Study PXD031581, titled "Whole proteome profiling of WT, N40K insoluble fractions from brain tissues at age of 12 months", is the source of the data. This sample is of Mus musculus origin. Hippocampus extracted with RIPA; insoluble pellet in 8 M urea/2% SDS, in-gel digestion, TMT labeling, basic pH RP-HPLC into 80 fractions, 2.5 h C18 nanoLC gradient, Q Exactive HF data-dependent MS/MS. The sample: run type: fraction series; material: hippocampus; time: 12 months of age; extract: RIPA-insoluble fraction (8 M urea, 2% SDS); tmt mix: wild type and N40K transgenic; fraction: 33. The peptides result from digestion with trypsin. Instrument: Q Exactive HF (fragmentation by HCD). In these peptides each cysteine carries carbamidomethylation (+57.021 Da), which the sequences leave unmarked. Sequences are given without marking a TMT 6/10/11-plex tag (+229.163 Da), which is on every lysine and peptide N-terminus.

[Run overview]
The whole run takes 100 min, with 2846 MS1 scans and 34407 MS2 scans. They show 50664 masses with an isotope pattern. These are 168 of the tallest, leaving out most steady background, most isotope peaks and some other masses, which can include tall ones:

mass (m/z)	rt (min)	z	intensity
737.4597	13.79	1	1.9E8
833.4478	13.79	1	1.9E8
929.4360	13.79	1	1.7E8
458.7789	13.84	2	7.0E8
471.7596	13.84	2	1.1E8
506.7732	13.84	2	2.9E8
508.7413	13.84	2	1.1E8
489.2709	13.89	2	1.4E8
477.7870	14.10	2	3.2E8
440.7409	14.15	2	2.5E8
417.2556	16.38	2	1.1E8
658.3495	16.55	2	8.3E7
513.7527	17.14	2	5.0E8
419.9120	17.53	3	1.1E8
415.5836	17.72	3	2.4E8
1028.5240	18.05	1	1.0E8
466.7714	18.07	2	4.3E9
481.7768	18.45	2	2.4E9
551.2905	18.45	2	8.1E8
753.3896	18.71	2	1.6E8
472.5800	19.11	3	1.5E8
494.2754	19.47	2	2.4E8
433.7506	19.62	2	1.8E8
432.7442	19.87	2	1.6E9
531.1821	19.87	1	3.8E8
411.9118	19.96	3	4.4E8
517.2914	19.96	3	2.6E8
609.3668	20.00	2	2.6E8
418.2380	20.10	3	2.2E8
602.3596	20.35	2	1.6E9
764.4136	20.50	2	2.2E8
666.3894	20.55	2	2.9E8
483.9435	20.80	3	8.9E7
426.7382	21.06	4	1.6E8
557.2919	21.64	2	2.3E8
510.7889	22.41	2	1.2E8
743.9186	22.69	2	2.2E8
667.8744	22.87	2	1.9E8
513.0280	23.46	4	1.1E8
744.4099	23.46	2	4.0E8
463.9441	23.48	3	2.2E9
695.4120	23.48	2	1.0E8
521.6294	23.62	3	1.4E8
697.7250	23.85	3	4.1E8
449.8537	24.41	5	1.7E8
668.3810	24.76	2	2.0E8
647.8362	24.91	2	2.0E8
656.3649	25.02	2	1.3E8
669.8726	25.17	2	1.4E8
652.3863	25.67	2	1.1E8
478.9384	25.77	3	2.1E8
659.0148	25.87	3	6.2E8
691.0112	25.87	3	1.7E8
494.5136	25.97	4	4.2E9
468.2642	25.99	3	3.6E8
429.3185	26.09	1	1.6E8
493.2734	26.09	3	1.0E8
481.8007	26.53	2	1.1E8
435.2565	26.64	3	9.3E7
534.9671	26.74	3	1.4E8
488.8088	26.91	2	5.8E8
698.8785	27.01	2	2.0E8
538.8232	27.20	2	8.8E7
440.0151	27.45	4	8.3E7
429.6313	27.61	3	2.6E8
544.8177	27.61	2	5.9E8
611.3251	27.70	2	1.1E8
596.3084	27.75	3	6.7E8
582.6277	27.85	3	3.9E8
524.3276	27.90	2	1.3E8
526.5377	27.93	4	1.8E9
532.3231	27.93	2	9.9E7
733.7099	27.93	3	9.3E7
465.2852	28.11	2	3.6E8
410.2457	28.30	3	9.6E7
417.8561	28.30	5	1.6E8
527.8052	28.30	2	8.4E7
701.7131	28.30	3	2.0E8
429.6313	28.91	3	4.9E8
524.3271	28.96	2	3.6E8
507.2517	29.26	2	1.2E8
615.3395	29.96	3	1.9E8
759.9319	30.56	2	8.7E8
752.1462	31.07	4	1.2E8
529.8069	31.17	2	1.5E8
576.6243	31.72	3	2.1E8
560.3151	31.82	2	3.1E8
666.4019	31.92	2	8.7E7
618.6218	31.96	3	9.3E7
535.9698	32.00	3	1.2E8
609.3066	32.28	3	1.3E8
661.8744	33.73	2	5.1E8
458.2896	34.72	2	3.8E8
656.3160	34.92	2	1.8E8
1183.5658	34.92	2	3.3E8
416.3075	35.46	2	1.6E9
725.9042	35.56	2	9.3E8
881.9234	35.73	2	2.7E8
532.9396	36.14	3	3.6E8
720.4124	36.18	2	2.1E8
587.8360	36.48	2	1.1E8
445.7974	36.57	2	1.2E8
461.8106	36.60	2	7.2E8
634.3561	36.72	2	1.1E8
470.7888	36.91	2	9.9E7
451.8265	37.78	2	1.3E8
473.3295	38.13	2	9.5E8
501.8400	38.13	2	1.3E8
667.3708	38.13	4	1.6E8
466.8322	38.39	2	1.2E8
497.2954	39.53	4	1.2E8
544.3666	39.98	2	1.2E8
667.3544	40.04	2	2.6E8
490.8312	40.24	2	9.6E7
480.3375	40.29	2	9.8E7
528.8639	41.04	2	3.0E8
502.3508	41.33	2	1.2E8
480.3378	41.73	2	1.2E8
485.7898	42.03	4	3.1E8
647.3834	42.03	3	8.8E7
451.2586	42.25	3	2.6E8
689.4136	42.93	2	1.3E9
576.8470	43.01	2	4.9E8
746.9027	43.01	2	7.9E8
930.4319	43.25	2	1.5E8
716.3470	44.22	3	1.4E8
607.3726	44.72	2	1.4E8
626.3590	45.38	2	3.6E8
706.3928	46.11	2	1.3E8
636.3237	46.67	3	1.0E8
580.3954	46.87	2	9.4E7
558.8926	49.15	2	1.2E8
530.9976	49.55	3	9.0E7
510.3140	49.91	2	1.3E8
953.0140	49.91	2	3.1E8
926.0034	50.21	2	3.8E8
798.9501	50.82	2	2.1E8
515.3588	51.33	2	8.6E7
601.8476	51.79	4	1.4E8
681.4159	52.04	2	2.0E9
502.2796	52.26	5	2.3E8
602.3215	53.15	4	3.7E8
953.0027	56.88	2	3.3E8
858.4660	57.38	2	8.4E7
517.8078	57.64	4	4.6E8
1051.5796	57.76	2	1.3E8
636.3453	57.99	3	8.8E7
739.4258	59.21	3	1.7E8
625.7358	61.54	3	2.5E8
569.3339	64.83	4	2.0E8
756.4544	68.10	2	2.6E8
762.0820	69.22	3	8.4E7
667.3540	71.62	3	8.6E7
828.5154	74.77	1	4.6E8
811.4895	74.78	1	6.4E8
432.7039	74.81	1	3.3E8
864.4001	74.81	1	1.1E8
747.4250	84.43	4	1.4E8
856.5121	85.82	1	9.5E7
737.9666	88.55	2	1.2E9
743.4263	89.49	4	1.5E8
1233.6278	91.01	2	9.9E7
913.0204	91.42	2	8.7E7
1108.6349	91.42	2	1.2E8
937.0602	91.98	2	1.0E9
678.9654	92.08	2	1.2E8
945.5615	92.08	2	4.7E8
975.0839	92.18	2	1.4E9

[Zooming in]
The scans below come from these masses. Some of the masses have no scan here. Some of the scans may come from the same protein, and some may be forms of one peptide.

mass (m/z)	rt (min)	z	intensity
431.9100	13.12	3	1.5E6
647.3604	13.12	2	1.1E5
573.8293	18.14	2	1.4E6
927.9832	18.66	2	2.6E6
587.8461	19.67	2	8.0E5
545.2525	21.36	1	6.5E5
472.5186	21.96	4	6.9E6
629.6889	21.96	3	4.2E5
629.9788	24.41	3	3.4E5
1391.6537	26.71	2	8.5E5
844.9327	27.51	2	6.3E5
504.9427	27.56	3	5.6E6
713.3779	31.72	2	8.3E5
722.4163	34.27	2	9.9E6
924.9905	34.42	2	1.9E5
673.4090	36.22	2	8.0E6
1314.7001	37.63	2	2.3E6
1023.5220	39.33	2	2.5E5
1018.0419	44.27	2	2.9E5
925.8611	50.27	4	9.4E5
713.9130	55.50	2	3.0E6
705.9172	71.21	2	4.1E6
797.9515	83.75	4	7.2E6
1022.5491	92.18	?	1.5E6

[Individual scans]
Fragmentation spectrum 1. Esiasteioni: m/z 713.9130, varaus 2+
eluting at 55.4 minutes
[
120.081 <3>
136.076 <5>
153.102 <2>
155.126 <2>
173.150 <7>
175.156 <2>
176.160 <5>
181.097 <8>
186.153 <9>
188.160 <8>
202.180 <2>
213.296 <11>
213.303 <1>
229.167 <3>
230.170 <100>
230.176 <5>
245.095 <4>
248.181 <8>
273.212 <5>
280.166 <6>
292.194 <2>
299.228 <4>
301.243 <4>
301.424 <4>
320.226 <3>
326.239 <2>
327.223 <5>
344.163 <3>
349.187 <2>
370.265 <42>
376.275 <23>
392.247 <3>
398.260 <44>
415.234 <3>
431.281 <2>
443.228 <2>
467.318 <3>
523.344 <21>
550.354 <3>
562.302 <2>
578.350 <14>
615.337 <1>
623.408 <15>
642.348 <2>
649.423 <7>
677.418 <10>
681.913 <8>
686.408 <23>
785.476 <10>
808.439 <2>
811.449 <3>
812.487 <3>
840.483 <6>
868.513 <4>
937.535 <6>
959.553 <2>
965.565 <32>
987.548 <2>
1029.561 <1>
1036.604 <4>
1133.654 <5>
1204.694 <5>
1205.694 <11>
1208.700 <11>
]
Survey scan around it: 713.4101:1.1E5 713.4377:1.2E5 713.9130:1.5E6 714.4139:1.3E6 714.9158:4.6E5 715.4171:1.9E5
Potential peptides: {"PAPM(ox)VYFK": "fairly confident", "PAP(ox)MVYFK": "doubtful"}
Localization is not certain.
From: Immunoglobulin superfamily member 21 (Igsf21, Q7TNR6)
Peak annotations (first sequence): imm(F) = 120.081 | imm(Y) = 136.076 | whole tag = 230.170 | a1 = 299.228 | b1 = 327.223 | internal-PM(ox)V = 344.163 | a2 = 370.265 | y1 = 376.275 | b2 = 398.260 | a3 = 467.318 | y2 = 523.344 | b4-CH4SO = 578.350 | b4 = 642.348 | b5-CH4SO = 677.418 | parent-CH4SO++ = 681.913 | y3 = 686.408 | y4 = 785.476 | b6-CH4SO = 840.483 | y5-CH4SO = 868.513 | y6-CH4SO = 965.565 | b7-CH4SO = 987.548 | y6 = 1029.561 | y7-CH4SO = 1036.604

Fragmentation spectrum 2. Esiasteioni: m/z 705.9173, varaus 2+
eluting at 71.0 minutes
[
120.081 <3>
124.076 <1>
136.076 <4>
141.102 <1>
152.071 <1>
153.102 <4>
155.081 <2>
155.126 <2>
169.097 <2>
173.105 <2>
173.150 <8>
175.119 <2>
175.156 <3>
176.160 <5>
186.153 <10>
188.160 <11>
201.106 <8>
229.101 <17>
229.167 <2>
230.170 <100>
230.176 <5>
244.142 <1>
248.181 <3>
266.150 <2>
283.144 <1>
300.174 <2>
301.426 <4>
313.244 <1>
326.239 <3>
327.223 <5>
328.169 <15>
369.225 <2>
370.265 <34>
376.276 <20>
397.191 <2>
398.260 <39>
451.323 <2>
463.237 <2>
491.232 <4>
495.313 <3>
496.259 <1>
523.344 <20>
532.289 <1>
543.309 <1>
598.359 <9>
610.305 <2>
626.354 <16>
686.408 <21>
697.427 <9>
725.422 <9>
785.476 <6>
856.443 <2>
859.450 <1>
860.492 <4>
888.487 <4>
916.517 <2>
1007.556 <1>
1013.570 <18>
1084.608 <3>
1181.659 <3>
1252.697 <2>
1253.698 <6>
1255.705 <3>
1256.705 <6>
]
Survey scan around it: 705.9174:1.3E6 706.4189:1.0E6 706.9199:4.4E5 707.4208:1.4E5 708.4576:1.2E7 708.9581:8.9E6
Against scan 1, the neutral mass is about 15.99 Da lighter. Recurring here: that scan's b1, b2, y1, y2, y3 and y4. Moved by the same mass: that scan's b4 to 626.354, y6 to 1013.570.
Potential peptides: {"PAPMVYFK": "confident"}
From: Immunoglobulin superfamily member 21 (Igsf21, Q7TNR6)
Peak annotations: imm(F) = 120.081 | imm(Y) = 136.076 | internal-AP-CO = 141.102 | internal-AP = 169.097 | internal-PM-CO = 201.106 | internal-PM = 229.101 | whole tag = 230.170 | b1 = 327.223 | internal-PMV = 328.169 | a2 = 370.265 | y1 = 376.276 | b2 = 398.260 | internal-PMVY = 491.232 | b3 = 495.313 | y2 = 523.344 | a4 = 598.359 | b4 = 626.354 | y3 = 686.408 | a5 = 697.427 | b5 = 725.422 | y4 = 785.476 | a6 = 860.492 | b6 = 888.487 | y5 = 916.517 | y6 = 1013.570 | y7 = 1084.608

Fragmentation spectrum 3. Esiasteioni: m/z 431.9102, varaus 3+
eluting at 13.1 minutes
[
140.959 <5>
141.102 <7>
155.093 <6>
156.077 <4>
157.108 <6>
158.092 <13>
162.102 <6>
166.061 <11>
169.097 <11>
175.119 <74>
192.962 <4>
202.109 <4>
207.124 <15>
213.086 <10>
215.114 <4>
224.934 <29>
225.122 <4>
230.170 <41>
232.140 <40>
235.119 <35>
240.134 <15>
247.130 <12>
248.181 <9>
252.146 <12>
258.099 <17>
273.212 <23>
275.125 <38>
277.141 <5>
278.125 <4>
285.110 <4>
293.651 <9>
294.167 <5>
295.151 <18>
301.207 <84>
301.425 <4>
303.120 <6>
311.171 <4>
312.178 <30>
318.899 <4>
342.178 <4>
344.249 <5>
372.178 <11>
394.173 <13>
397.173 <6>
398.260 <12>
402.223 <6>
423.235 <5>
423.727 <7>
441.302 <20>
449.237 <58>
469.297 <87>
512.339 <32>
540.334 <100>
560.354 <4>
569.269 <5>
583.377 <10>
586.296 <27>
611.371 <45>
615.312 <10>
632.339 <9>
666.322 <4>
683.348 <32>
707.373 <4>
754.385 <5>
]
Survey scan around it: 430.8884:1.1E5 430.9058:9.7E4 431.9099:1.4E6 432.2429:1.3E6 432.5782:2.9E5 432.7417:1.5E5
Potential peptides: {"APAAAPHHHR": "confident"}
From: Glutamate receptor ionotropic, NMDA 2D (Grin2d, Q03391)
Peak annotations: internal-PA-CO = 141.102 | y1-H2O = 157.108 | y1-NH3 = 158.092 | internal-PA = 169.097 | y1 = 175.119 | internal-PH-CO = 207.124 | y3++ = 225.122 | whole tag = 230.170 | internal-PH = 235.119 | internal-PAA = 240.134 | internal-HH-CO = 247.130 | a1 = 273.212 | internal-HH = 275.125 | y4++ = 293.651 | y2-H2O = 294.167 | y2-NH3 = 295.151 | b1 = 301.207 | internal-PAAA = 311.171 | y2 = 312.178 | y5++ = 342.178 | internal-PHH = 372.178 | b2 = 398.260 | a3 = 441.302 | y3 = 449.237 | b3 = 469.297 | a4 = 512.339 | b4 = 540.334 | y4-NH3 = 569.269 | a5 = 583.377 | y4 = 586.296 | b5 = 611.371 | y5-NH3 = 666.322 | y5 = 683.348 | y6 = 754.385

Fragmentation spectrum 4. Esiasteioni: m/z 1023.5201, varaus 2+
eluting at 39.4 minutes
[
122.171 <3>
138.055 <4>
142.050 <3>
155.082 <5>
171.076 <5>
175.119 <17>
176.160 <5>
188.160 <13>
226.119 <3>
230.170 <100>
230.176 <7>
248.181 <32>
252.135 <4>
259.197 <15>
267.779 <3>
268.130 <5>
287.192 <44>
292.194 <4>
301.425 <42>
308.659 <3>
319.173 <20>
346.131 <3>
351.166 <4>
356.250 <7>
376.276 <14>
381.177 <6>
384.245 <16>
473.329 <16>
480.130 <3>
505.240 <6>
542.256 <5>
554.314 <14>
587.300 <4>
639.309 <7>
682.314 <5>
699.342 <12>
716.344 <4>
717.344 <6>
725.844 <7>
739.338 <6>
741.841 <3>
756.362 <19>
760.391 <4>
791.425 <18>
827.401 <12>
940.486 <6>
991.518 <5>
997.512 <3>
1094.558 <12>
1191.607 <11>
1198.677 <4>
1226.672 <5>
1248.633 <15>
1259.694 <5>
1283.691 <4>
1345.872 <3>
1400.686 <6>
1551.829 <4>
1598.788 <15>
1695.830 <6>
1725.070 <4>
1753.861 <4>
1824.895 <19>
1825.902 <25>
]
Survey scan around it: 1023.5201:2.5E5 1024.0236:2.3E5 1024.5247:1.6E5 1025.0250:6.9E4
Potential peptides: {"GPP(ox)GPM(ox)GPPGLAGPPGESGR": "leaning", "GPP(ox)GP(ox)MGPPGLAGPPGESGR": "doubtful"}
Localization is not certain.
From: Collagen alpha-1(I) chain (Col1a1, P11087), if the peptide is right
Peak annotations (first sequence): y1 = 175.119 | internal-AGP = 226.119 | whole tag = 230.170 | internal-GPP = 252.135 | a1 = 259.197 | internal-PP(ox)G = 268.130 | b1 = 287.192 | y3 = 319.173 | a2 = 356.250 | internal-PPGE = 381.177 | b2 = 384.245 | y5 = 505.240 | b4 = 554.314 | y13-H2O++ = 587.300 | y7-NH3 = 682.314 | y7 = 699.342 | y8-NH3 = 739.338 | y8 = 756.362 | b7-CH4SO = 791.425 | y9 = 827.401 | y10 = 940.486 | parent-CH4SO++ = 991.518 | y11 = 997.512 | y12 = 1094.558 | y13 = 1191.607 | b12-CH4SO = 1226.672 | y14 = 1248.633 | b13-CH4SO = 1283.691 | y18-CH4SO = 1598.788

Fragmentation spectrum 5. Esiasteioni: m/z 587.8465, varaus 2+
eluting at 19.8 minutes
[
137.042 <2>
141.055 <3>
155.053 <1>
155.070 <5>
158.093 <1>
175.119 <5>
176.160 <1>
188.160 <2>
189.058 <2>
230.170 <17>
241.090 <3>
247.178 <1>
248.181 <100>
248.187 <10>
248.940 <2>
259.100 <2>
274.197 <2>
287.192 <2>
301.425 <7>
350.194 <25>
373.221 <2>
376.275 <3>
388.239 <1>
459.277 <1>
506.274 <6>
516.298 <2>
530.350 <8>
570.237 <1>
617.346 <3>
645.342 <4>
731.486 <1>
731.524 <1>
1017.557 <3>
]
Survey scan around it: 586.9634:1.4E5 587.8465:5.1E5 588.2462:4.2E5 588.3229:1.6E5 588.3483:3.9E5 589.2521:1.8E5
Potential peptides: {"GTAGEPGK": "confident"}
From: Collagen alpha-1(I) chain (Col1a1, P11087)
Peak annotations: whole tag = 230.170 | b1 = 287.192 | y5-NH3++ = 350.194 | y1 = 376.275 | b2 = 388.239 | b3 = 459.277 | b4 = 516.298 | y3 = 530.350 | a5 = 617.346 | b5 = 645.342

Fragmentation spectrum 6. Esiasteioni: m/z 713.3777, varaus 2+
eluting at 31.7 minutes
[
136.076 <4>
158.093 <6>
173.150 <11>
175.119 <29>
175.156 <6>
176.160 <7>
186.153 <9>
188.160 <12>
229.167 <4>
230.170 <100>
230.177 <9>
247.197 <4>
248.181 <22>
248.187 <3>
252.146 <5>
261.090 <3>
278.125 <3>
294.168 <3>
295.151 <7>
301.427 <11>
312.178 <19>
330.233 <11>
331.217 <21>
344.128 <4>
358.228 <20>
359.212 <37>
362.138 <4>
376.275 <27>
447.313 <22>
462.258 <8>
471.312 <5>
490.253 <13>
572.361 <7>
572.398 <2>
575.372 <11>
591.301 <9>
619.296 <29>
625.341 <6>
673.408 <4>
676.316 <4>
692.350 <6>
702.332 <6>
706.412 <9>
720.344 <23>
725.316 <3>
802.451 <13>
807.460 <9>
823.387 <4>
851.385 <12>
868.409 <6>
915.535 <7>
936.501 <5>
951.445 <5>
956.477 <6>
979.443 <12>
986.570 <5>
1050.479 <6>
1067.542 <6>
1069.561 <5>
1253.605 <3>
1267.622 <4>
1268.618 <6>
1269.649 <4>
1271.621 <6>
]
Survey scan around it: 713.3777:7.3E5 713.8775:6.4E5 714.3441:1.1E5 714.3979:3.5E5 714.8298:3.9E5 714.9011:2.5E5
Potential peptides: {"EMETMQAK": "confident"}
From: CAP-Gly domain-containing linker protein 1 (Clip1, Q922J3)
Peak annotations: whole tag = 230.170 | a1 = 331.217 | internal-MET-H2O = 344.128 | b1 = 359.212 | internal-MET = 362.138 | y1 = 376.275 | y2 = 447.313 | a2 = 462.258 | b2 = 490.253 | y3 = 575.372 | a3 = 591.301 | b3 = 619.296 | a4 = 692.350 | b4-H2O = 702.332 | y4 = 706.412 | b4 = 720.344 | y5 = 807.460 | a5 = 823.387 | b5 = 851.385 | y6 = 936.501 | a6 = 951.445 | b6 = 979.443 | b7 = 1050.479 | y7 = 1067.542

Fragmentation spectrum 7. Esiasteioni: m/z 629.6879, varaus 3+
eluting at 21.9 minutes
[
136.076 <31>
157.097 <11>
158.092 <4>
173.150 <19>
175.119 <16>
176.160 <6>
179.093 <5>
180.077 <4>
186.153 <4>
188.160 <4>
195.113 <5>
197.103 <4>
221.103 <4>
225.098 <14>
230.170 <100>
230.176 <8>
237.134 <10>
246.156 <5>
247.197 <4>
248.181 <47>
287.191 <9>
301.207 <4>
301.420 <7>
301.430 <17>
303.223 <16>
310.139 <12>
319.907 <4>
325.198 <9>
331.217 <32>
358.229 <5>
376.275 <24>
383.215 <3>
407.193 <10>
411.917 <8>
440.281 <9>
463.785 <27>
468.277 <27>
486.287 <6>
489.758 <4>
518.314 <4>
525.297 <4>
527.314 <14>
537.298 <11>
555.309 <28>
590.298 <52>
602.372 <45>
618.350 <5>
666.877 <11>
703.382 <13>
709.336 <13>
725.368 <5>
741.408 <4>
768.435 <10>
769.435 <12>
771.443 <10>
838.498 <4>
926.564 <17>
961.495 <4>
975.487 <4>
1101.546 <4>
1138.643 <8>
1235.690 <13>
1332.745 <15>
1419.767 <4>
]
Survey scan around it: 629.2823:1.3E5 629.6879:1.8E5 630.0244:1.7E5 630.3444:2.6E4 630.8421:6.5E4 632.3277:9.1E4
Potential peptides: {"THSPPPDAPRPEK": "confident"}
From: Glutamate receptor ionotropic, NMDA 2D (Grin2d, Q03391)
Peak annotations: whole tag = 230.170 | a1 = 303.223 | internal-PPD = 310.139 | internal-APR = 325.198 | b1 = 331.217 | y1 = 376.275 | internal-PPPD = 407.193 | a2 = 440.281 | y6++ = 463.785 | b2 = 468.277 | a3 = 527.314 | b3-H2O = 537.298 | b3 = 555.309 | y3 = 602.372 | y9++ = 618.350 | y10++ = 666.877 | y5-NH3 = 838.498 | y6 = 926.564 | b7 = 961.495 | y8 = 1138.643 | y9 = 1235.690 | y10 = 1332.745 | y11 = 1419.767

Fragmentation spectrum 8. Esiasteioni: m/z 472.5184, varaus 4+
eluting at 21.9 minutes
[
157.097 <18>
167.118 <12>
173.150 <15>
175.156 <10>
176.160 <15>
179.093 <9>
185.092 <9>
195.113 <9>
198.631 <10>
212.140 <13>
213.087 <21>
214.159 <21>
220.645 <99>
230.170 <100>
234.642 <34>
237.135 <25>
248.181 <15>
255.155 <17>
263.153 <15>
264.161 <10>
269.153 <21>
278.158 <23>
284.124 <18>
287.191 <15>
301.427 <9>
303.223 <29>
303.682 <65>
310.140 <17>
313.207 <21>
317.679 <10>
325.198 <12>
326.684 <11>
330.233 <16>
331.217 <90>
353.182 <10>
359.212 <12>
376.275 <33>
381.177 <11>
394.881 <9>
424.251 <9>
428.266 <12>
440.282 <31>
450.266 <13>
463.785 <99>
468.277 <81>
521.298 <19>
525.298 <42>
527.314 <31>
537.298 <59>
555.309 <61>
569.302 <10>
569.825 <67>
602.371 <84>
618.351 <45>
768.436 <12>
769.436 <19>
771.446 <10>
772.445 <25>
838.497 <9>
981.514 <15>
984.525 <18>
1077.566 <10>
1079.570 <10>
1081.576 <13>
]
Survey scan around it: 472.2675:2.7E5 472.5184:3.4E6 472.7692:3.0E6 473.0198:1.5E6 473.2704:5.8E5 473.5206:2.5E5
Same neutral mass as scan 7, in a different charge state and at about the same time. The peaks in common include scan 7's b1, b2, b3, y1, y3, y6++ and y9++.
Potential peptides: {"THSPPPDAPRPEK": "confident"}
From: Glutamate receptor ionotropic, NMDA 2D (Grin2d, Q03391)
Peak annotations: internal-SP-CO = 157.097 | internal-PP-CO = 167.118 | internal-SP = 185.092 | internal-PP = 195.113 | internal-PD = 213.087 | whole tag = 230.170 | b2++ = 234.642 | b3-H2O++ = 269.153 | b3++ = 278.158 | internal-PDA = 284.124 | a1 = 303.223 | internal-PPD = 310.140 | b4-H2O++ = 317.679 | internal-APR = 325.198 | b4++ = 326.684 | b1 = 331.217 | y1 = 376.275 | internal-PPDA = 381.177 | y5++ = 428.266 | a2 = 440.282 | b2-H2O = 450.266 | y6++ = 463.785 | b2 = 468.277 | y7++ = 521.298 | a3 = 527.314 | b3-H2O = 537.298 | b3 = 555.309 | y8++ = 569.825 | y3 = 602.371 | y9++ = 618.351 | y5-NH3 = 838.497

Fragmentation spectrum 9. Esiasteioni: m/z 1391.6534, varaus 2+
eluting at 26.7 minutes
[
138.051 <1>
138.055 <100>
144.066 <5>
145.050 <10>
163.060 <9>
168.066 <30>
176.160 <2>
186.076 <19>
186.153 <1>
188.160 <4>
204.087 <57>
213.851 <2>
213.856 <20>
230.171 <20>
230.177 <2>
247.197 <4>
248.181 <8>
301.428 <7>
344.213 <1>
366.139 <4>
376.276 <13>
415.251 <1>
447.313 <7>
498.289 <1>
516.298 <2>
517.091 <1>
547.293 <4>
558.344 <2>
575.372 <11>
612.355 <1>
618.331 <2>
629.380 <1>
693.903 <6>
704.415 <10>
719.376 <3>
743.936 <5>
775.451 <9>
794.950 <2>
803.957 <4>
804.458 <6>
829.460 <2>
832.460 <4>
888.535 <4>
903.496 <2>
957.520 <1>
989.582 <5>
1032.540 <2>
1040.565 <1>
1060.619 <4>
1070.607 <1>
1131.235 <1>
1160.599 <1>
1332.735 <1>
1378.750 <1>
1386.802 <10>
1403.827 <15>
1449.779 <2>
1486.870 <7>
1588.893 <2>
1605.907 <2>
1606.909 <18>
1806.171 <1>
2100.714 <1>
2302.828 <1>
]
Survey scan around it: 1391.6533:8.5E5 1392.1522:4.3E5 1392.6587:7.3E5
Potential peptides: {"N(HexNAc2Hex6)ATLAEQAK": "fairly confident"}
From: Hypoxia up-regulated protein 1 (Hyou1, Q9JKR6)
Peak annotations: oxonium HexNAc fragment = 138.055 | oxonium HexNAc fragment = 144.066 | oxonium HexNAc-2H2O = 168.066 | oxonium HexNAc-H2O = 186.076 | oxonium HexNAc = 204.087 | whole tag = 230.171 | b1 = 344.213 | oxonium HexHexNAc = 366.139 | y1 = 376.276 | b2 = 415.251 | y2 = 447.313 | b3-H2O = 498.289 | b3 = 516.298 | y3-NH3 = 558.344 | y3 = 575.372 | b4-NH3 = 612.355 | b4 = 629.380 | y4 = 704.415 | y5 = 775.451 | Y1++ = 803.957 | Y1++ iso1 = 804.458 | b6 = 829.460 | y6 = 888.535 | b7 = 957.520 | y7 = 989.582 | y8 = 1060.619 | Y0 = 1403.827 | Y1 = 1606.909

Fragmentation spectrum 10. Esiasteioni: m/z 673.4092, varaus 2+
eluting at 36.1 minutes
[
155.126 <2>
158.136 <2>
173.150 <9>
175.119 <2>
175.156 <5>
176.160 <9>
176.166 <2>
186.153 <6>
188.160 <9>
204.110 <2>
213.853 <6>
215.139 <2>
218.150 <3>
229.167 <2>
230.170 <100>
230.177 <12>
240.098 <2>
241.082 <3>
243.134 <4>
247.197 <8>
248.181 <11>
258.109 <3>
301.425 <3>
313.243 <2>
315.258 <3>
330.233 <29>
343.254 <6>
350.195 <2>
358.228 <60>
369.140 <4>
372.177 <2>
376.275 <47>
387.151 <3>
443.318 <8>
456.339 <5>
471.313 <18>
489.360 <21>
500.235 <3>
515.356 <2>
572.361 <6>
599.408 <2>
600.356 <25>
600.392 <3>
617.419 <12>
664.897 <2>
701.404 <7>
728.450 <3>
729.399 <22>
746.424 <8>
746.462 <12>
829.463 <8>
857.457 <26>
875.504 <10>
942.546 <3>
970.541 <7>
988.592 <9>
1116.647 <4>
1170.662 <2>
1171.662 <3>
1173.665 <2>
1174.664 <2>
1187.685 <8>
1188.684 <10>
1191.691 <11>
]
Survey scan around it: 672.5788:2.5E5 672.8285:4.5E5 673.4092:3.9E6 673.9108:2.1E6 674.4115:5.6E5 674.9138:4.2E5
Potential peptides: {"QIEEQIK": "confident"}
From: Striatin-4 (Strn4, P58404)
Peak annotations: internal-IE-CO = 215.139 | whole tag = 230.170 | internal-EQ-H2O = 240.098 | internal-IE = 243.134 | internal-EQ = 258.109 | a1 = 330.233 | b1 = 358.228 | internal-EEQ-H2O = 369.140 | internal-IEE = 372.177 | y1 = 376.275 | internal-EEQ = 387.151 | a2 = 443.318 | b2 = 471.313 | y2 = 489.360 | internal-IEEQ = 500.235 | a3 = 572.361 | y3-H2O = 599.408 | b3 = 600.356 | y3-NH3 = 600.392 | y3 = 617.419 | parent-NH3++ = 664.897 | a4 = 701.404 | y4-H2O = 728.450 | b4 = 729.399 | y4 = 746.462 | a5 = 829.463 | b5 = 857.457 | y5 = 875.504 | a6 = 942.546 | b6 = 970.541 | y6 = 988.592

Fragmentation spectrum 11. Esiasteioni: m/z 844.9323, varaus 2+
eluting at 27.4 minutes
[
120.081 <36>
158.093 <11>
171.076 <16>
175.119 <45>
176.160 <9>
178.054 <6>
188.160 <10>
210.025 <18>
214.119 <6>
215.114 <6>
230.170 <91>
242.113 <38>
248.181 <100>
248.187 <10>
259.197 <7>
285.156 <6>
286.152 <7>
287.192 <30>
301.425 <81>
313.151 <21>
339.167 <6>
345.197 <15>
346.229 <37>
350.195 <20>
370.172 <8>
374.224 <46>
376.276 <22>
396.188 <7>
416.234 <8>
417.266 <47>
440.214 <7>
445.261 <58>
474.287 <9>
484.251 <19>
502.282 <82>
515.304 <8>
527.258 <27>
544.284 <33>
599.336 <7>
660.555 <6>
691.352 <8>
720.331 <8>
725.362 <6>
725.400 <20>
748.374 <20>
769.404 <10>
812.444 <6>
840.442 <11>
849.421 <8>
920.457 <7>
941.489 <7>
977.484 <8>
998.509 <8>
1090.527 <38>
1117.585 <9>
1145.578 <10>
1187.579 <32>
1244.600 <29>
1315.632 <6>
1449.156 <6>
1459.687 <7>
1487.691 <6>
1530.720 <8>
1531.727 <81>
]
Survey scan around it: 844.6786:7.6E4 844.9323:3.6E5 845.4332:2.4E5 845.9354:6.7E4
Potential peptides: no confident match

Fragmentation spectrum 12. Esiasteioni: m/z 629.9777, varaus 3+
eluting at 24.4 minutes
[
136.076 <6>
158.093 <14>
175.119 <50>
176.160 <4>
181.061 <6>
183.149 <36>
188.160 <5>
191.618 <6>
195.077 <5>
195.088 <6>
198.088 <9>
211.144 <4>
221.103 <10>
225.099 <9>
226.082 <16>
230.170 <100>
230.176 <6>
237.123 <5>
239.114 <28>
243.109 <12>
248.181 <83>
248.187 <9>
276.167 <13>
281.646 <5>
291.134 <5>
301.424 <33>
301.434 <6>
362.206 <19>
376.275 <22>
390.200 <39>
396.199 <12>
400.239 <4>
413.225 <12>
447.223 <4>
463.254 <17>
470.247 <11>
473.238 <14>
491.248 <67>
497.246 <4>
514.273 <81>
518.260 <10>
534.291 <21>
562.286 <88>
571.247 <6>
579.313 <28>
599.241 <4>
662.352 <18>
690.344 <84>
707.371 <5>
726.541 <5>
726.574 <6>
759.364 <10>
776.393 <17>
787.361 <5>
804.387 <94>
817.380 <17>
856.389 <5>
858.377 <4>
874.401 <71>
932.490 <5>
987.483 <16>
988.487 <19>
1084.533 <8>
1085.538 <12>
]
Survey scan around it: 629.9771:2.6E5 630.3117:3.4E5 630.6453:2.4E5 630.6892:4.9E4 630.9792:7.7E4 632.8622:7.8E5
Potential peptides: {"CTAQNPLGSTDTHTR": "confident"}
From: Immunoglobulin superfamily member 21 (Igsf21, Q7TNR6)
Peak annotations: y1-NH3 = 158.093 | y1 = 175.119 | internal-PL-CO = 183.149 | internal-PL = 211.144 | internal-TH-H2O = 221.103 | whole tag = 230.170 | internal-TH = 239.114 | internal-QN = 243.109 | y2 = 276.167 | a1 = 362.206 | b1 = 390.200 | y3-NH3 = 396.199 | y3 = 413.225 | a2 = 463.254 | b2-H2O = 473.238 | b2 = 491.248 | y4-NH3 = 497.246 | y4 = 514.273 | a3 = 534.291 | b3 = 562.286 | a4 = 662.352 | b4 = 690.344 | a5 = 776.393 | b5-NH3 = 787.361 | b5 = 804.387 | y7 = 817.380 | y8-H2O = 856.389 | y8 = 874.401 | y9 = 987.483 | y9 iso1 = 988.487 | y10 = 1084.533

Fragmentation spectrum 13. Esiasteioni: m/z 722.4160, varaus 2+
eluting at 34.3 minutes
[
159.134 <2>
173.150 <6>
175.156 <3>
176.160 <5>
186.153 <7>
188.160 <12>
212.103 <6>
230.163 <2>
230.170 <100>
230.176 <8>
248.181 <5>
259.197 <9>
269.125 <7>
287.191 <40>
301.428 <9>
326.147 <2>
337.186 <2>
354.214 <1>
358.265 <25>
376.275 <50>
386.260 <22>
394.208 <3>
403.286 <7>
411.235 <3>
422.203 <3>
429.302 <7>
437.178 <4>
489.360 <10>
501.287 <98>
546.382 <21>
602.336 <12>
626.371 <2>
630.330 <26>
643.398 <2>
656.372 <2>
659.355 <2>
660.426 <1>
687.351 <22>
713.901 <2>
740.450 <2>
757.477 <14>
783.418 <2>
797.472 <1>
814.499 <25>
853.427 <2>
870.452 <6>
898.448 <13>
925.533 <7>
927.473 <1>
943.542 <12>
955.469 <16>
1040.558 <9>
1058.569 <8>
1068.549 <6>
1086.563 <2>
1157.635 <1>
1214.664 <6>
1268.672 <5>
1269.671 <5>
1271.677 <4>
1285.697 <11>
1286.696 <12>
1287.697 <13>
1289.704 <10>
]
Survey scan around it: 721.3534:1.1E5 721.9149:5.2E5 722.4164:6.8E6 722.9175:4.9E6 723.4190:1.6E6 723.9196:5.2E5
Potential peptides: {"GVDEGPNGLK": "confident"}
From: Glycerol-3-phosphate dehydrogenase [NAD(+)], cytoplasmic (Gpd1, P13707)
Peak annotations: internal-PN = 212.103 | whole tag = 230.170 | a1 = 259.197 | internal-GPN = 269.125 | b1 = 287.191 | internal-GPNG = 326.147 | a2 = 358.265 | y1 = 376.275 | b2 = 386.260 | y2 = 489.360 | b3 = 501.287 | y3 = 546.382 | a4 = 602.336 | b4 = 630.330 | y4-NH3 = 643.398 | a5 = 659.355 | y4 = 660.426 | b5 = 687.351 | parent-NH3++ = 713.901 | y5-NH3 = 740.450 | y5 = 757.477 | y6-NH3 = 797.472 | y6 = 814.499 | a7 = 870.452 | b7 = 898.448 | y7-H2O = 925.533 | a8 = 927.473 | y7 = 943.542 | b8 = 955.469 | y8-H2O = 1040.558 | y8 = 1058.569 | b9 = 1068.549 | y9 = 1157.635

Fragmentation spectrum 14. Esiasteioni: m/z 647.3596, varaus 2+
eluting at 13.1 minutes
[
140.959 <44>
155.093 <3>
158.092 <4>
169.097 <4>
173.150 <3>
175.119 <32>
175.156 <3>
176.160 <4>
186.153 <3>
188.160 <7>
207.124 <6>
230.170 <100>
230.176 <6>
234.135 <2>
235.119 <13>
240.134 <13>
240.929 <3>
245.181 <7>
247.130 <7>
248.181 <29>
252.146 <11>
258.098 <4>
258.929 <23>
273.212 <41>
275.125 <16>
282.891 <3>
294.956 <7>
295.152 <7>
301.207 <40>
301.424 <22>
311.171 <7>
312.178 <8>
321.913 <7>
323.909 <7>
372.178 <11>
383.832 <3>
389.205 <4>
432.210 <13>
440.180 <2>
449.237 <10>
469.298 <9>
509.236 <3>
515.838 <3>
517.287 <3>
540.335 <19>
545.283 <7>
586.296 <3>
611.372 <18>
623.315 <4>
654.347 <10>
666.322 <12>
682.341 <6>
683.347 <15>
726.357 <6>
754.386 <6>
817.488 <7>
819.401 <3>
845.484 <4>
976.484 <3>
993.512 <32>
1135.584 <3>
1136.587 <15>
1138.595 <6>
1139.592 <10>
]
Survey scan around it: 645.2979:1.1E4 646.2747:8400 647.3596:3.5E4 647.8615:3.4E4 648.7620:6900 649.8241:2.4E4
Same neutral mass as scan 3, at another charge and at about the same time. Recurring here: that scan's b4, b5, y1, y2, y3, y4, y5 and y6.
Potential peptides: {"APAAAPHHHR": "confident"}
From: Glutamate receptor ionotropic, NMDA 2D (Grin2d, Q03391)
Peak annotations: y1-NH3 = 158.092 | y1 = 175.119 | whole tag = 230.170 | internal-PAA = 240.134 | a1 = 273.212 | y2-NH3 = 295.152 | b1 = 301.207 | internal-PAAA = 311.171 | y2 = 312.178 | internal-PHH = 372.178 | y3-NH3 = 432.210 | y3 = 449.237 | b3 = 469.298 | internal-PHHH = 509.236 | b4 = 540.335 | internal-PAAAPH = 545.283 | y4 = 586.296 | b5 = 611.372 | y5-NH3 = 666.322 | y5 = 683.347 | y6 = 754.386 | a7 = 817.488 | b7 = 845.484 | y9-NH3 = 976.484 | y9 = 993.512

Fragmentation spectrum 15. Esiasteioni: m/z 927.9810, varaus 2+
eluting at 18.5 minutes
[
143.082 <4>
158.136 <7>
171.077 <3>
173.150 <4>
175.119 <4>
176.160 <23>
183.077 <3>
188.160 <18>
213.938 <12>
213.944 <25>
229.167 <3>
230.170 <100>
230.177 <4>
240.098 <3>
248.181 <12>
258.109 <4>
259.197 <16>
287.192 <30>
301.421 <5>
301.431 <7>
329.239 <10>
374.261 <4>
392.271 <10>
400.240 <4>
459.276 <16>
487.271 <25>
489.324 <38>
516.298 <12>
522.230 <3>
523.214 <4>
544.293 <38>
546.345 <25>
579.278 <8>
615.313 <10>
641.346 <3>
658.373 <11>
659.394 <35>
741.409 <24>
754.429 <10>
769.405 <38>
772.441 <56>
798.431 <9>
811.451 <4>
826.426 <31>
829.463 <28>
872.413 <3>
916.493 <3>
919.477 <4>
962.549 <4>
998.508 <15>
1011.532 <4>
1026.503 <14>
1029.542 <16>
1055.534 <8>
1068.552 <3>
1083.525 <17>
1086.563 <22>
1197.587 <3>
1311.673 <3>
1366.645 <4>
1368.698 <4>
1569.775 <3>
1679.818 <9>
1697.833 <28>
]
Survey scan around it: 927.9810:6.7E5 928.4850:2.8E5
Potential peptides: {"GP(ox)SGPQGP(ox)SGP(ox)P(ox)GP(ox)K": "fairly confident"}
From: Collagen alpha-1(I) chain (Col1a1, P11087)
Peak annotations: internal-GP(ox)-CO = 143.082 | internal-GP(ox) = 171.077 | whole tag = 230.170 | internal-P(ox)SG-H2O = 240.098 | internal-P(ox)SG = 258.109 | a1 = 259.197 | b1 = 287.192 | b2 = 400.240 | a3 = 459.276 | b3 = 487.271 | y2 = 489.324 | a4 = 516.298 | b4 = 544.293 | y3 = 546.345 | b5 = 641.346 | y4 = 659.394 | a6 = 741.409 | b6 = 769.405 | y5 = 772.441 | a7 = 798.431 | b7 = 826.426 | y6 = 829.463 | y7 = 916.493 | parent-NH3++ = 919.477 | a9 = 998.508 | y8-H2O = 1011.532 | b9 = 1026.503 | y8 = 1029.542 | a10 = 1055.534 | y9-H2O = 1068.552 | b10 = 1083.525 | y9 = 1086.563 | y10-NH3 = 1197.587 | y11 = 1311.673 | b13 = 1366.645 | y12 = 1368.698

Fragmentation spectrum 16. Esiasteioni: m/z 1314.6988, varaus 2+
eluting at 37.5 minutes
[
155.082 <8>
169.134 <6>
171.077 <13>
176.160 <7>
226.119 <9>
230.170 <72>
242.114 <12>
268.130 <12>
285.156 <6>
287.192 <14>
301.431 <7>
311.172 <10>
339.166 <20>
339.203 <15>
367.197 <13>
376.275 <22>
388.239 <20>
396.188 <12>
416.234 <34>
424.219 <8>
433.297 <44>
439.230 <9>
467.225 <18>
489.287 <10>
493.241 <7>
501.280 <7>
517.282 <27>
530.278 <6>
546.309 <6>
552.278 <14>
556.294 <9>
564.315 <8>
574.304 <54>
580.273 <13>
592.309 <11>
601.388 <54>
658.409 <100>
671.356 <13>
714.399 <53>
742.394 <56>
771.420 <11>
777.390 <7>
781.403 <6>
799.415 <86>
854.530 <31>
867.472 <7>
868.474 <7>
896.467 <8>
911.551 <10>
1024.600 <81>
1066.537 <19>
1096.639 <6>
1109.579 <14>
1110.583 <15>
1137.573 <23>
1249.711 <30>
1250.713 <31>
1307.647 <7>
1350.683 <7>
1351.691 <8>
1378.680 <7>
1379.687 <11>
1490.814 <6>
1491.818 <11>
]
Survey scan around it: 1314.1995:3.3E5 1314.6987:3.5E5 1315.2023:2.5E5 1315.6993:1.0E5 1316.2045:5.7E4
Potential peptides: {"GETGPAGRPGEVGPPGPPGPAGEK picked at isotope +2": "tentative"}
From: Collagen alpha-1(I) chain (Col1a1, P11087), if the peptide is right
Peak annotations: internal-GPA = 226.119 | whole tag = 230.170 | b1 = 287.192 | y1 = 376.275 | a2 = 388.239 | b2 = 416.234 | a3 = 489.287 | b3 = 517.282 | a4 = 546.309 | b4-H2O = 556.294 | b4 = 574.304 | b5 = 671.356 | a6 = 714.399 | b6 = 742.394 | a7 = 771.420 | b7-H2O = 781.403 | b7 = 799.415 | y7-NH3 = 867.472 | y7-NH3 iso1 = 868.474

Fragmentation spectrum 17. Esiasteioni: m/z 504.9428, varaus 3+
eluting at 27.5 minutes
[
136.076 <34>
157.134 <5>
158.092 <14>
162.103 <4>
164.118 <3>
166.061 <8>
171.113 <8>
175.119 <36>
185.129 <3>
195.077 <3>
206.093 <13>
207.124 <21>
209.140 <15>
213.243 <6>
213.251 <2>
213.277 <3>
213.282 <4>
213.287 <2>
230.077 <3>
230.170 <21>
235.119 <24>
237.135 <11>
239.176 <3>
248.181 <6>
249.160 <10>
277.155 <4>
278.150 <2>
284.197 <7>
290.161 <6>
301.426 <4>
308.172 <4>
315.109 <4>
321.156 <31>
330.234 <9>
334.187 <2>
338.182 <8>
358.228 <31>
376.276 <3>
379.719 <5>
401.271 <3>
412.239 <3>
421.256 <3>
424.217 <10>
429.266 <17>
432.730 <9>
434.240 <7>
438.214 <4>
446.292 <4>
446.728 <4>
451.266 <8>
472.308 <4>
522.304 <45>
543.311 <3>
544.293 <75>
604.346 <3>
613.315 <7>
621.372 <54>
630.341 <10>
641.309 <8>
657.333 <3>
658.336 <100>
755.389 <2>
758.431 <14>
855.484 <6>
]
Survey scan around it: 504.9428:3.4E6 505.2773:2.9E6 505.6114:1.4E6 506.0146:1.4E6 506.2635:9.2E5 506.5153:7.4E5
Potential peptides: {"QADNPHVALYR": "confident"}
From: Hypoxia up-regulated protein 1 (Hyou1, Q9JKR6)
Peak annotations: imm(Y) = 136.076 | internal-AL-CO = 157.134 | y1-NH3 = 158.092 | internal-VA = 171.113 | y1 = 175.119 | internal-AL = 185.129 | internal-PH-CO = 207.124 | internal-HV-CO = 209.140 | internal-DN = 230.077 | whole tag = 230.170 | internal-PH = 235.119 | internal-HV = 237.135 | internal-LY-CO = 249.160 | internal-LY = 277.155 | internal-VAL = 284.197 | internal-HVA = 308.172 | y2-NH3 = 321.156 | a1 = 330.234 | internal-PHV = 334.187 | y2 = 338.182 | b1 = 358.228 | y6++ = 379.719 | a2 = 401.271 | b2-NH3 = 412.239 | internal-HVAL = 421.256 | b2 = 429.266 | y3-NH3 = 434.240 | b6-NH3++ = 438.214 | b6++ = 446.728 | y3 = 451.266 | y4 = 522.304 | b3 = 544.293 | y5-NH3 = 604.346 | y5 = 621.372 | a4 = 630.341 | b4-NH3 = 641.309 | b4 = 658.336 | b5 = 755.389 | y6 = 758.431 | y7 = 855.484

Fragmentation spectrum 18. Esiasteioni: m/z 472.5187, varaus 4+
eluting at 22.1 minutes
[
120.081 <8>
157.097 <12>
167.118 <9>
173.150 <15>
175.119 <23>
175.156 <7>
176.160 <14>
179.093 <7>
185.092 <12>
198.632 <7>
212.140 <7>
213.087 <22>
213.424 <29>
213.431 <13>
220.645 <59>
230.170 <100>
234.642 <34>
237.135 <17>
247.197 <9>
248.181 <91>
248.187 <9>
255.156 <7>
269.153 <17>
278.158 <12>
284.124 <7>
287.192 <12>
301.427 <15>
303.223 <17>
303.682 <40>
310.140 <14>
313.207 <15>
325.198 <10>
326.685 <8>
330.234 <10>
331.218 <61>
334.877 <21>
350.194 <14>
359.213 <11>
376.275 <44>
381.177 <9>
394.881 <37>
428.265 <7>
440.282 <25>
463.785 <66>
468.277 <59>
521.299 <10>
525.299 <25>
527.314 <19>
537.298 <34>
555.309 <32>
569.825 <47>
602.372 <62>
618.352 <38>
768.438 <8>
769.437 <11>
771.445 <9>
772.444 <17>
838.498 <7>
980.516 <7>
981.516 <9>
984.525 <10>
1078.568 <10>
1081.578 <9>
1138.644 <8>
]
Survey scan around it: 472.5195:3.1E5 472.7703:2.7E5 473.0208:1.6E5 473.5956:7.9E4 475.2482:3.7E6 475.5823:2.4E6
Same precursor as scan 8 and at about the same time. Recurring here: scan 8's b4++, y1, y3, y5++, y6++, y7++, y8++ and y9++.
Potential peptides: {"THSPPPDAPRPEK": "confident"}
From: Glutamate receptor ionotropic, NMDA 2D (Grin2d, Q03391)
Peak annotations: internal-SP-CO = 157.097 | internal-SP = 185.092 | internal-PD = 213.087 | whole tag = 230.170 | b2++ = 234.642 | b3-H2O++ = 269.153 | b3++ = 278.158 | internal-PDA = 284.124 | a1 = 303.223 | internal-PPD = 310.140 | internal-APR = 325.198 | b4++ = 326.685 | b1 = 331.218 | y1 = 376.275 | internal-PPDA = 381.177 | y5++ = 428.265 | a2 = 440.282 | y6++ = 463.785 | b2 = 468.277 | y7++ = 521.299 | a3 = 527.314 | b3-H2O = 537.298 | b3 = 555.309 | y8++ = 569.825 | y3 = 602.372 | y9++ = 618.352 | y5-NH3 = 838.498 | y8 = 1138.644

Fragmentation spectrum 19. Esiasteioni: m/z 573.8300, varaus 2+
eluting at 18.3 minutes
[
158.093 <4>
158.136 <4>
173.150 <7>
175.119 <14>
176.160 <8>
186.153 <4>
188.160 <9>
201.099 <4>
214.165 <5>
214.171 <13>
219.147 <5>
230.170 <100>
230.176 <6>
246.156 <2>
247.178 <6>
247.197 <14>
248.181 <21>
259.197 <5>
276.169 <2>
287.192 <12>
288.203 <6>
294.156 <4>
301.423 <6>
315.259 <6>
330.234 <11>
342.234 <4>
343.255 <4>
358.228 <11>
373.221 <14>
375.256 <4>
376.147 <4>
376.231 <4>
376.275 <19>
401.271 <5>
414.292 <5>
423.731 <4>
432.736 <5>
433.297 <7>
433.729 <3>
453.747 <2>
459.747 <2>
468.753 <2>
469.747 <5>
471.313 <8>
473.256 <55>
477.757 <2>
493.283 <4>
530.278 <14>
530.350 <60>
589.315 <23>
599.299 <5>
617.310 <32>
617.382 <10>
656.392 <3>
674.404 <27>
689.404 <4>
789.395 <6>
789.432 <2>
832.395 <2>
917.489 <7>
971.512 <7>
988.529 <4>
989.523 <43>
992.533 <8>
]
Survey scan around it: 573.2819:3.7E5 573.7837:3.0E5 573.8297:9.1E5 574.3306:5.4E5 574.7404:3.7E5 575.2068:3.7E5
Potential peptides: {"GADGSPGK": "confident"}
From: Collagen alpha-1(I) chain (Col1a1, P11087)
Peak annotations: whole tag = 230.170 | a1 = 259.197 | b1 = 287.192 | a2 = 330.234 | b2 = 358.228 | y1 = 376.275 | y2 = 433.297 | b3 = 473.256 | b4 = 530.278 | y3 = 530.350 | a5 = 589.315 | b5-H2O = 599.299 | b5 = 617.310 | y4 = 617.382 | y5-H2O = 656.392 | y5 = 674.404 | y6 = 789.432

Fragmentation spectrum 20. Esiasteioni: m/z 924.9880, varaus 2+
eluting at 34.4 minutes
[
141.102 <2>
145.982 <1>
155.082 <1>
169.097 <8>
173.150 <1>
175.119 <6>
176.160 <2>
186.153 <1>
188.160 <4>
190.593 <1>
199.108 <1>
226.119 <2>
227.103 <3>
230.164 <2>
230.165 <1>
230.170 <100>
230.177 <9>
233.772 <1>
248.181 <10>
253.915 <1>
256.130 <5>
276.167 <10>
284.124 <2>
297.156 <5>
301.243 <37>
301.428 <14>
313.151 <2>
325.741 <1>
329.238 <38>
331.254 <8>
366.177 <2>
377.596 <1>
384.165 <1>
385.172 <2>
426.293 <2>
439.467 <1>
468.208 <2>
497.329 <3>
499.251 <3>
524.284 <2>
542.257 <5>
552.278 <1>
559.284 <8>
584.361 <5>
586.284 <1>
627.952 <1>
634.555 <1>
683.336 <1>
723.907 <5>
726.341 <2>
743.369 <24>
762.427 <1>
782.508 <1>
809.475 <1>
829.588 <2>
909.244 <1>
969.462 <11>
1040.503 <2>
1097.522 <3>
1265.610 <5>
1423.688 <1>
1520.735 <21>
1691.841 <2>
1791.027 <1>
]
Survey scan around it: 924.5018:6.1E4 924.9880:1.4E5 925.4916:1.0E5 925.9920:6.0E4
Potential peptides: {"VPASPAGAPEPSPGETR": "confident"}
From: Transmembrane 217, retrotransposed (Tmem271rt, A0A1Y7VLQ2)
Peak annotations: internal-PA-CO = 141.102 | internal-PG = 155.082 | internal-PA = 169.097 | y1 = 175.119 | internal-PE-CO = 199.108 | internal-PAG = 226.119 | internal-PE = 227.103 | whole tag = 230.170 | internal-PAS = 256.130 | y2 = 276.167 | internal-PGE = 284.124 | internal-PAGA = 297.156 | a1 = 301.243 | internal-SPAG = 313.151 | b1 = 329.238 | internal-PGET = 385.172 | b2 = 426.293 | internal-PSPGE = 468.208 | b3 = 497.329 | y5-NH3 = 542.257 | y5 = 559.284 | b4 = 584.361 | y7-NH3 = 726.341 | y7 = 743.369 | b7 = 809.475 | y9 = 969.462 | y10 = 1040.503 | y11 = 1097.522 | y13 = 1265.610 | y15 = 1423.688 | y16 = 1520.735

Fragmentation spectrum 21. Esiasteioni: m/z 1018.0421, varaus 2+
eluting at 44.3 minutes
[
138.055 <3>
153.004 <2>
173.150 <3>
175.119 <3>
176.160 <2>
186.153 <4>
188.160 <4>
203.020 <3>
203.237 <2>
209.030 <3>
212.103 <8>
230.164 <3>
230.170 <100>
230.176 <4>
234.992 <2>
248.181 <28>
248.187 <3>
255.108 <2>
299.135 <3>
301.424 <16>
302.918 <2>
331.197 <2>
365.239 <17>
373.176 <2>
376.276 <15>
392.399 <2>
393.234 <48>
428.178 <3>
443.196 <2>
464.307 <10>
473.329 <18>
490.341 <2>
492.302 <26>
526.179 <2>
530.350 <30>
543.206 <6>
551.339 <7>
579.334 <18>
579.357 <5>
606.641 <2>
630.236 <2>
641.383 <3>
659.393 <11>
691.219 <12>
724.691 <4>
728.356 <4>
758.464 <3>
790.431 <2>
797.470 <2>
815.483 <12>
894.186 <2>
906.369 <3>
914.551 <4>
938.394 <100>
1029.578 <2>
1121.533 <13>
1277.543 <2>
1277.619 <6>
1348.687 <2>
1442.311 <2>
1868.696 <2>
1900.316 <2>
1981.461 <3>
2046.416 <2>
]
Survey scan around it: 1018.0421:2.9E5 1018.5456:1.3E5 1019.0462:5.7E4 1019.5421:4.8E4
Potential peptides: {"YVSPNSEDVGVEGPK": "confident"}
From: Collagen alpha-1(I) chain (Col1a1, P11087)
Peak annotations: whole tag = 230.170 | internal-SPN = 299.135 | a1 = 365.239 | y1 = 376.276 | b1 = 393.234 | internal-PNSE = 428.178 | a2 = 464.307 | y2 = 473.329 | b2 = 492.302 | y3 = 530.350 | internal-PNSED = 543.206 | a3 = 551.339 | b3 = 579.334 | y4-H2O = 641.383 | y4 = 659.393 | y5 = 758.464 | b5 = 790.431 | y6-H2O = 797.470 | y6 = 815.483 | y7 = 914.551 | y8 = 1029.578 | b8 = 1121.533 | b10 = 1277.619

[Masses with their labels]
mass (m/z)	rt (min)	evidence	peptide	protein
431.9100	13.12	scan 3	APAAAPHHHR	Grin2d
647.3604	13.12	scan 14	APAAAPHHHR	Grin2d
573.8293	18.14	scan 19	GADGSPGK	Col1a1
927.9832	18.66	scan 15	GP(ox)SGPQGP(ox)SGP(ox)P(ox)GP(ox)K	Col1a1
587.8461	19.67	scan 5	GTAGEPGK	Col1a1
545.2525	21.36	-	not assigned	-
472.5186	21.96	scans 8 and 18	THSPPPDAPRPEK	Grin2d
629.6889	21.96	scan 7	THSPPPDAPRPEK	Grin2d
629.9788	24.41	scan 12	CTAQNPLGSTDTHTR	Igsf21
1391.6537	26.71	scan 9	N(HexNAc2Hex6)ATLAEQAK	Hyou1
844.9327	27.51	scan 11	not assigned	-
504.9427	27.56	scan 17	QADNPHVALYR	Hyou1
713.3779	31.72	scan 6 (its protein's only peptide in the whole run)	EMETMQAK	Clip1 (rests on one peptide)
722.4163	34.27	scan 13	GVDEGPNGLK	Gpd1
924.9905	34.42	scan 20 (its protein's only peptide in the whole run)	VPASPAGAPEPSPGETR	Tmem271rt (rests on one peptide)
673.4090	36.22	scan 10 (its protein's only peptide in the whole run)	QIEEQIK	Strn4 (rests on one peptide)
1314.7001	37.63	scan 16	GETGPAGRPGEVGPPGPPGPAGEK picked at isotope +2 (only a guess)	Col1a1, if the peptide is right
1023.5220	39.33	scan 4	GPP(ox)GPM(ox)GPPGLAGPPGESGR (uncertain)	Col1a1, if the peptide is right
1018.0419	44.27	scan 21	YVSPNSEDVGVEGPK	Col1a1
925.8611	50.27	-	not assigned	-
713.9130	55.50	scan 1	PAPM(ox)VYFK (site uncertain)	Igsf21
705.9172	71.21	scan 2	PAPMVYFK	Igsf21
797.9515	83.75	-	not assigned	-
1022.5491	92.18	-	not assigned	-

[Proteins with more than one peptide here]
- Scans 1, 2 and 12: 2 peptides of Immunoglobulin superfamily member 21 (Igsf21, Q7TNR6). These scans cover residues 177-184 and 413-427 of its 468 residues.
- Scans 3, 7, 8, 14 and 18: 2 peptides of Glutamate receptor ionotropic, NMDA 2D (Grin2d, Q03391). These scans cover residues 466-478 and 1230-1239 of its 1323 residues.
- Scans 5, 15, 19 and 21: 4 peptides of Collagen alpha-1(I) chain (Col1a1, P11087). These scans cover residues 90-104, 405-419, 576-583 and 741-748 of its 1453 residues. Scans 4 and 16 may belong here too.
- Scans 9 and 17: 2 peptides of Hypoxia up-regulated protein 1 (Hyou1, Q9JKR6). These scans cover residues 107-117 and 869-877 of its 999 residues.